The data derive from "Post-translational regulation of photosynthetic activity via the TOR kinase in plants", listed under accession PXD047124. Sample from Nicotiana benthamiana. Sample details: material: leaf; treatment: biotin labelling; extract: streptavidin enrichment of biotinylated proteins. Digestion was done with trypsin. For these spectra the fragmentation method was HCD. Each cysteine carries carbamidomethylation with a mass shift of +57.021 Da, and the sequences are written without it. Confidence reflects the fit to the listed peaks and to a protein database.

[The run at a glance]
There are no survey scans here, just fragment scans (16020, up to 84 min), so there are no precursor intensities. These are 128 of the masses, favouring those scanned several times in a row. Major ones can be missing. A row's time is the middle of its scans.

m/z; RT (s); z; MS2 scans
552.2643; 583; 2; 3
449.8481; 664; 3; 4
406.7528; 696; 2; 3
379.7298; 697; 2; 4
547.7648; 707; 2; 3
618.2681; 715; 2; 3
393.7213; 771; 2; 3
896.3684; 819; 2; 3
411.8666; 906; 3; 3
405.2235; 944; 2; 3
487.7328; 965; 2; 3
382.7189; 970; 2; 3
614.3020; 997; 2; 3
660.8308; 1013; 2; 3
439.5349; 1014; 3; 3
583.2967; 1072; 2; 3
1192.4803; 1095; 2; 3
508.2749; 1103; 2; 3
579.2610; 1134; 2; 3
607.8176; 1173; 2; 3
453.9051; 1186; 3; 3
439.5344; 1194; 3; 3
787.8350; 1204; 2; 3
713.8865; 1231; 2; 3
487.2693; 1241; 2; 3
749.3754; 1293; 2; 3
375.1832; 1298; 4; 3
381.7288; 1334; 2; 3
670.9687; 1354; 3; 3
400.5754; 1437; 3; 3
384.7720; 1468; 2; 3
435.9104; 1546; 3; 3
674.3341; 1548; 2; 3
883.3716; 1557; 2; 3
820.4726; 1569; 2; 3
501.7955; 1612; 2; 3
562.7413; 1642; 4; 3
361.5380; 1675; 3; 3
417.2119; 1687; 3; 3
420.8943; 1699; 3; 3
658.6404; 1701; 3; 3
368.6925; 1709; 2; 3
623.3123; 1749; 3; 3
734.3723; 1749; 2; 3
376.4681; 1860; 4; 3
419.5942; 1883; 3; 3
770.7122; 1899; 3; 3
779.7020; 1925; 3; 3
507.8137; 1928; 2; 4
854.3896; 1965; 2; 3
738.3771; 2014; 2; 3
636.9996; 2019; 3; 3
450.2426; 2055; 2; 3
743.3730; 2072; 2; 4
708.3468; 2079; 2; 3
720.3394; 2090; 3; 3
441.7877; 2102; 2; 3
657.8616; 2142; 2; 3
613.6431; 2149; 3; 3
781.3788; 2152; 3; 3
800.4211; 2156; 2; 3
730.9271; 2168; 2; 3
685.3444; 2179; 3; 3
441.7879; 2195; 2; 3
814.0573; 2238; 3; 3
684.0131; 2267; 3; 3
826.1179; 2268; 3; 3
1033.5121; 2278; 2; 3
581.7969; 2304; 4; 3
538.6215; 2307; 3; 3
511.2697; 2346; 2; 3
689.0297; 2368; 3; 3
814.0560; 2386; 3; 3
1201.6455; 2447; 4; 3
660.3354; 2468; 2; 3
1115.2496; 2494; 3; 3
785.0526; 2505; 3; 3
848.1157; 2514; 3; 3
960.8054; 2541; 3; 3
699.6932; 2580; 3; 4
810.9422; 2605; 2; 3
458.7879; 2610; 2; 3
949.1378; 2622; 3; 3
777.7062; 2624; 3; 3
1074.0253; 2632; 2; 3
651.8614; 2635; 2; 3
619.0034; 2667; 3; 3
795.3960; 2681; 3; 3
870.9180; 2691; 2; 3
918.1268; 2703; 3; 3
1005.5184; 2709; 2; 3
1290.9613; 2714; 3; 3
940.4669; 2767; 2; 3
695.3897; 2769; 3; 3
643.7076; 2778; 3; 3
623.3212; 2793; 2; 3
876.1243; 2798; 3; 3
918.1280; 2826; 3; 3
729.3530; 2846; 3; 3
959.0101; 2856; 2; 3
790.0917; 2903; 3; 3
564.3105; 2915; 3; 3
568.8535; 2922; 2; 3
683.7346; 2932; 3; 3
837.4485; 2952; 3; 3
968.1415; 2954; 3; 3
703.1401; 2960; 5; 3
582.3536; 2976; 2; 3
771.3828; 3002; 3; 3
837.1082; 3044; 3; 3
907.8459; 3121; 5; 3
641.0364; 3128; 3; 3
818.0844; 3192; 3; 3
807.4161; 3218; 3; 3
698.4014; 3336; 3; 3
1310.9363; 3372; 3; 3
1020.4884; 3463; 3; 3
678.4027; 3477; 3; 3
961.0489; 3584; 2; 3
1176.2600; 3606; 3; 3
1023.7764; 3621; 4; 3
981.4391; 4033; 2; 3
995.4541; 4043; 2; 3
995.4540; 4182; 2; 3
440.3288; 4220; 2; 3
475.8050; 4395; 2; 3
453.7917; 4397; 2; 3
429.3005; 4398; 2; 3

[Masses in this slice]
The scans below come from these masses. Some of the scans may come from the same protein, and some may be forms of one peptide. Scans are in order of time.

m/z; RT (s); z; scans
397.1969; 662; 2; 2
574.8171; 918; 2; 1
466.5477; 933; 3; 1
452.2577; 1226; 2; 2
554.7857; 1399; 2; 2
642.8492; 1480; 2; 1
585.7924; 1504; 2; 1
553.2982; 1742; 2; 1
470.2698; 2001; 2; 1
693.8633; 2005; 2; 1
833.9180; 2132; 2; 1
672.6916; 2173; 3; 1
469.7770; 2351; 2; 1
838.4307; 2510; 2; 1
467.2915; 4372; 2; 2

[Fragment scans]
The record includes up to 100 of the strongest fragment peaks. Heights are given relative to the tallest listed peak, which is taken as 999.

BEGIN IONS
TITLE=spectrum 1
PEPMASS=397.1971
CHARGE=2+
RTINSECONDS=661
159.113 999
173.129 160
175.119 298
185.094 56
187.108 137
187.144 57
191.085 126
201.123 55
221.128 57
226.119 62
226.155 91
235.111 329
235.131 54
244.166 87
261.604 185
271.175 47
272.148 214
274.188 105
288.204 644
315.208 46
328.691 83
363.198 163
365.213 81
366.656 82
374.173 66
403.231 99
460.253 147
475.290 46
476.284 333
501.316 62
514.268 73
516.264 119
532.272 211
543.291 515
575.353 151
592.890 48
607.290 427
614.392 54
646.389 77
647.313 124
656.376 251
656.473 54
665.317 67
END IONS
Proposed peptide: SVM[+15.9949]GDIR (99%)
Ions assigned:
159.113: a2
175.119: y1
187.108: b2
271.175: y2-NH3
288.204: y2
403.231: y3
460.253: y4
543.291: y5-CH4SO
607.290: y5

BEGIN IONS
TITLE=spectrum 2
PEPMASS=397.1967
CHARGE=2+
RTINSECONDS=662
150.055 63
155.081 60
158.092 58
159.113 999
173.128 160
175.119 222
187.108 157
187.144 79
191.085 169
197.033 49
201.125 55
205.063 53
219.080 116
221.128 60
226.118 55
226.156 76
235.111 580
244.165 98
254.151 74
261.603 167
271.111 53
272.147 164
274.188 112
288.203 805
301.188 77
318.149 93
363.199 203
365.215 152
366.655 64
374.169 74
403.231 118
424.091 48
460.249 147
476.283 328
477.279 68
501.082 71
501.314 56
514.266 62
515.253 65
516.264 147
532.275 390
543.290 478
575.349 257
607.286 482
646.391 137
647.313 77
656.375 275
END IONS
Same precursor as scan 1 and at about the same time. Recurring here: scan 1's b2, y1, y2, y3, y4 and y5.
Proposed peptide: SVM[+15.9949]GDIR (99%)
Ions assigned:
158.092: y1-NH3
159.113: a2
175.119: y1
187.108: b2
288.203: y2
403.231: y3
460.249: y4
543.290: y5-CH4SO
607.286: y5

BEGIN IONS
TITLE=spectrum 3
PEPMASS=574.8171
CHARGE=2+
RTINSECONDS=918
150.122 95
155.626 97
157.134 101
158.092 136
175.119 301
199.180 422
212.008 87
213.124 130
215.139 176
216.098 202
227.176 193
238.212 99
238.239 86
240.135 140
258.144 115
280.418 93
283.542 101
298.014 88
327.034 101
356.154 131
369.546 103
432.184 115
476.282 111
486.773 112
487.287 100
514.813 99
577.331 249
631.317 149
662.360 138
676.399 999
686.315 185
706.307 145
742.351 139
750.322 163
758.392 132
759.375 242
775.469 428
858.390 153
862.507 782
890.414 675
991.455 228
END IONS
Proposed peptide: ASQSVVTTSIR (99%)
Ions assigned:
158.092: y1-NH3
175.119: y1
356.154: b4-H2O
476.282: y4
486.773: y9-H2O^2+
577.331: y5
676.399: y6
775.469: y7
862.507: y8

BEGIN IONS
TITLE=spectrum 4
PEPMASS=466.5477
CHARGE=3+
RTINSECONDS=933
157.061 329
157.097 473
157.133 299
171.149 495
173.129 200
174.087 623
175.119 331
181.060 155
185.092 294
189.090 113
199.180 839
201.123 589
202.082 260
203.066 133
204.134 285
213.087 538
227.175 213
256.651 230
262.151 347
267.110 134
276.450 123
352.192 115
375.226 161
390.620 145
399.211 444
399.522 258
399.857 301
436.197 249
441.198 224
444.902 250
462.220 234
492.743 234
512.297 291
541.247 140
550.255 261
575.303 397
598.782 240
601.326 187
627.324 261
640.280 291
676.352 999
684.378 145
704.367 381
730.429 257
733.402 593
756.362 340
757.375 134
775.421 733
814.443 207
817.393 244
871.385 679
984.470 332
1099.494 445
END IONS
Proposed peptide: NSPDIDEDLHSR (99%)
Ions assigned:
174.087: a2
175.119: y1
202.082: b2
256.651: y4^2+
262.151: y2
399.211: y3
399.522: y10^3+
399.857: y10^3+ 13C
436.197: y7^2+
441.198: int. PDID
492.743: y8^2+
512.297: y4
541.247: y9-H2O^2+
550.255: y9^2+
598.782: y10^2+
627.324: y5
756.362: y6
871.385: y7
984.470: y8
1099.494: y9

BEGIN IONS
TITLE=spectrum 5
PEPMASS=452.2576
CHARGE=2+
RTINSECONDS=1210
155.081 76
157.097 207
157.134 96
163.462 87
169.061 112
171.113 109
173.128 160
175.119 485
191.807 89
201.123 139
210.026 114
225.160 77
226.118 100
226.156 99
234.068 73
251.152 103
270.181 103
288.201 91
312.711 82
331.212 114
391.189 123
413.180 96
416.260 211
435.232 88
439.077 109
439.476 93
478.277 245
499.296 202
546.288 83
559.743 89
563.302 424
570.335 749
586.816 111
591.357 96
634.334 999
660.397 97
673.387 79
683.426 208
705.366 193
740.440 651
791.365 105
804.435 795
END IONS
Proposed peptide: VGLAQM[+15.9949]LR (99%)
Ions assigned:
157.097: b2
175.119: y1
270.181: b3
288.201: y2
435.232: y3
499.296: y4-CH4SO
563.302: y4
570.335: y5-CH4SO
634.334: y5
740.440: y7-CH4SO
804.435: y7

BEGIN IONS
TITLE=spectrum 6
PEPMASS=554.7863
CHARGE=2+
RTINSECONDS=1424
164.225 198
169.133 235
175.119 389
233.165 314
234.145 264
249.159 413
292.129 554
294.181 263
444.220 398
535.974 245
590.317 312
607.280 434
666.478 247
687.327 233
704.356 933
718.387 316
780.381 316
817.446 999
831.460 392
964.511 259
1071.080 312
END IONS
Proposed peptide: SGFLNNELSK (99%)
Ions assigned:
234.145: y2
292.129: b3
590.317: y5
687.327: y6-NH3
704.356: y6
817.446: y7
964.511: y8

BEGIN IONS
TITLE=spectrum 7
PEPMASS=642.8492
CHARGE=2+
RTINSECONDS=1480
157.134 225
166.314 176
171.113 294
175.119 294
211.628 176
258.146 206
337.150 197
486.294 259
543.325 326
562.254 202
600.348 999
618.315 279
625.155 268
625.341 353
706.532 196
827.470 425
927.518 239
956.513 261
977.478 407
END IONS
Proposed peptide: LGSAENLGPLTGR (99%)
Ions assigned:
171.113: b2
175.119: y1
258.146: b3
543.325: y5
600.348: y6
827.470: y8
956.513: y9

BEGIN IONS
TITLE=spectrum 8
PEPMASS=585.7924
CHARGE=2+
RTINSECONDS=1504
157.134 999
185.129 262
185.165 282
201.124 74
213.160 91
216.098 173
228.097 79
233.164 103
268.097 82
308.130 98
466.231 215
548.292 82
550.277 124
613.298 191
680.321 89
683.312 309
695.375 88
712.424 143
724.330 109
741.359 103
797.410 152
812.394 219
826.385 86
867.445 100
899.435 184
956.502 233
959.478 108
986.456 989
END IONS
Proposed peptide: AISSAQFFGDK (99%)
Ions assigned:
157.134: a2
185.129: b2
201.124: int. IS
466.231: y4
550.277: y10^2+
613.298: y5
724.330: y6-NH3
741.359: y6
812.394: y7
899.435: y8
986.456: y9

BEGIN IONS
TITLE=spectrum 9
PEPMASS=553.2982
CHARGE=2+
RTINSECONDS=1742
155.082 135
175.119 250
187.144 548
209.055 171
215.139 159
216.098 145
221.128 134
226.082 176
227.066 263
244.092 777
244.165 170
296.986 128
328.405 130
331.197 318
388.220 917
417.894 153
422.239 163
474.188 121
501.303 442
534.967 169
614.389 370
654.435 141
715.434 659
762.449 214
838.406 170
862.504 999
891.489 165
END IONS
Proposed peptide: DQFTLLGPSK (99%)
Ions assigned:
155.082: int. GP
187.144: int. TL-CO
215.139: int. TL
216.098: a2
226.082: b2-H2O
227.066: b2-NH3
244.092: b2
331.197: y3
388.220: y4
501.303: y5
614.389: y6
715.434: y7
862.504: y8

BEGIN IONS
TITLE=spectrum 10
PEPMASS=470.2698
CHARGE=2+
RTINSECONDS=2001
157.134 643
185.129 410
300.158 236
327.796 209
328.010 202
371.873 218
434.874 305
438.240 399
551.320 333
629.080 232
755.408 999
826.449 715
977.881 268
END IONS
Proposed peptide: LAGFLGFSK (99%)
Ions assigned:
157.134: a2
185.129: b2
438.240: y4
551.320: y5
755.408: y7
826.449: y8

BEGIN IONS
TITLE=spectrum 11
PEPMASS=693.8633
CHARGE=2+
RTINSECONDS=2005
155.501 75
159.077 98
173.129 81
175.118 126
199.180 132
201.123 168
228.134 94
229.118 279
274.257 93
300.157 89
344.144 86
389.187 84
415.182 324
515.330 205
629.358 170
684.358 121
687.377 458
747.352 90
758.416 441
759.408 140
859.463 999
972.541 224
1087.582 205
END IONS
Proposed peptide: ADLDLTAGDLINR (99%)
Ions assigned:
159.077: a2
175.118: y1
201.123: int. DL-CO
228.134: int. IN
229.118: int. DL
300.157: b3
344.144: int. DLD
415.182: b4
515.330: y4
687.377: y6
758.416: y7
859.463: y8
972.541: y9
1087.582: y10

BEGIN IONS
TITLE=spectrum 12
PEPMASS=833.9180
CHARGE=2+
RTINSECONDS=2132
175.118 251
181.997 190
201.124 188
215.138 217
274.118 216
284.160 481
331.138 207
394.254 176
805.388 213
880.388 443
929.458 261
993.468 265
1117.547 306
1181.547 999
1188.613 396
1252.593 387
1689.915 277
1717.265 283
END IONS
Proposed peptide: LTSLASTLM[+15.9949]SDLQDR (90%)
Ions assigned:
175.118: y1
201.124: int. SL
215.138: b2
284.160: b3-H2O
880.388: y7
993.468: y8
1117.547: y10-CH4SO
1181.547: y10
1252.593: y11

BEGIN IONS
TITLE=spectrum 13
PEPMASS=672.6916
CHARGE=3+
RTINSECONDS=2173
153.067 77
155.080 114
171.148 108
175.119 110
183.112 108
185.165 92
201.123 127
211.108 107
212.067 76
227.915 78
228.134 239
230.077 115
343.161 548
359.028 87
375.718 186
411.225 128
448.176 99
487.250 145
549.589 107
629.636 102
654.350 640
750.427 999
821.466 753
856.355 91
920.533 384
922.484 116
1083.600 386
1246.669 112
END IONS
Proposed peptide: LNDIVGSAYYVAPEVLHR (90%)
Ions assigned:
175.119: y1
211.108: b2-NH3
228.134: b2
230.077: int. ND
343.161: b3
375.718: y6^2+
750.427: y6
821.466: y7
920.533: y8
1083.600: y9
1246.669: y10

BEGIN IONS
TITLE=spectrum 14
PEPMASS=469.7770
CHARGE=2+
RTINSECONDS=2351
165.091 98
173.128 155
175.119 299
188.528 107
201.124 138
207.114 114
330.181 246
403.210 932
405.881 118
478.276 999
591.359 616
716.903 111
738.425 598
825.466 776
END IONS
Proposed peptide: LSFLGFVR (99%)
Ions assigned:
173.128: a2
175.119: y1
201.124: b2
330.181: b3-H2O
478.276: y4
591.359: y5
738.425: y6
825.466: y7

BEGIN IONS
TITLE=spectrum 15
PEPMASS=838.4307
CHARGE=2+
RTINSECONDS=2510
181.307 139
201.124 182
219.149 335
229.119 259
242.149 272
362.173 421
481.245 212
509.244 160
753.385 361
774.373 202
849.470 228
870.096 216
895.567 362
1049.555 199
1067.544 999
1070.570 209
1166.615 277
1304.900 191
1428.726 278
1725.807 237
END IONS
Proposed peptide: VFDFVNTVSSLQYR picked at isotope +1 (90%)
Ions assigned:
201.124: int. TV
219.149: a2
242.149: int. LQ
362.173: b3
481.245: a4
509.244: b4
753.385: y6
1049.555: y9-H2O
1067.544: y9
1166.615: y10
1428.726: y12

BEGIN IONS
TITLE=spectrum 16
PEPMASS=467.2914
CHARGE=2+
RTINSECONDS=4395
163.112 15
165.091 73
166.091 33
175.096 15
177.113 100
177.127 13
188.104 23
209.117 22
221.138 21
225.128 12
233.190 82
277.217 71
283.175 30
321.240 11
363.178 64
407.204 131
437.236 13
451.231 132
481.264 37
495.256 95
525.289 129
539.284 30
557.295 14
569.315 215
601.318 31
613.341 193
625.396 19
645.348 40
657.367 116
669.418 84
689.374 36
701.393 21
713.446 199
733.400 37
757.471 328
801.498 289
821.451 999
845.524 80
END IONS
Proposed peptide: unknown

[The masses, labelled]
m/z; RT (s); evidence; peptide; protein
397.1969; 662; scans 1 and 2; SVM[+15.9949]GDIR; pyridoxal 5'-phosphate synthase (glutamine hydrolyzing) (A0A1U7YLK6)
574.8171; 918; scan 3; ASQSVVTTSIR; Probable ADP-ribosylation factor GTPase-activating protein AGD8 (A0A1U7XGU0)
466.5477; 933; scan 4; NSPDIDEDLHSR; E1 ubiquitin-activating enzyme (A0A1U7Z1K3)
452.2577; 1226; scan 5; VGLAQM[+15.9949]LR; pyridoxal 5'-phosphate synthase (glutamine hydrolyzing) (A0A1U7YLK6)
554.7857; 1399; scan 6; SGFLNNELSK; non-specific serine/threonine protein kinase (A0A1U7WA30)
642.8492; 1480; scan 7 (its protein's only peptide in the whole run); LGSAENLGPLTGR; Uncharacterized protein LOC104227539 (A0A1U7WHH9) (rests on one peptide)
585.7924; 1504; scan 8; AISSAQFFGDK; Probable ADP-ribosylation factor GTPase-activating protein AGD8 (A0A1U7XGU0)
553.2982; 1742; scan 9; DQFTLLGPSK; non-specific serine/threonine protein kinase (A0A1U7VGE9)
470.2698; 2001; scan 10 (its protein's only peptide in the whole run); LAGFLGFSK; Uncharacterized protein LOC104242074 (A0A1U7Y945) (rests on one peptide)
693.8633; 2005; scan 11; ADLDLTAGDLINR; Probable ADP-ribosylation factor GTPase-activating protein AGD8 (A0A1U7XGU0)
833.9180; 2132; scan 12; LTSLASTLM[+15.9949]SDLQDR; Probable ADP-ribosylation factor GTPase-activating protein AGD8 (A0A1U7YGD3)
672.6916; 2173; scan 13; LNDIVGSAYYVAPEVLHR; non-specific serine/threonine protein kinase (A0A1U7VGE9)
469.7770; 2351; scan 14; LSFLGFVR; non-specific serine/threonine protein kinase (A0A1U7VGE9)
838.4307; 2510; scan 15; VFDFVNTVSSLQYR picked at isotope +1; non-specific serine/threonine protein kinase (A0A1U7VGE9)
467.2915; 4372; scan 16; likely a PEG-type polymer or detergent, in a series with steps of C2H4O; -

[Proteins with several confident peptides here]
- Scans 1, 2 and 5: 2 peptides of pyridoxal 5'-phosphate synthase (glutamine hydrolyzing) (LOC104246086, A0A1U7YLK6, Nicotiana sylvestris). These scans cover residues 28-35 and 183-189 of its 309 residues.
- Scans 3, 8 and 11: 3 peptides of Probable ADP-ribosylation factor GTPase-activating protein AGD8 (LOC104238584, A0A1U7XGU0, Nicotiana sylvestris). These scans cover residues 172-182, 310-320 and 352-364 of its 403 residues.
- Scans 9, 13, 14 and 15: 4 peptides of non-specific serine/threonine protein kinase (LOC104213575, A0A1U7VGE9, Nicotiana sylvestris). These scans cover residues 286-303, 435-444, 470-483 and 557-564 of its 577 residues.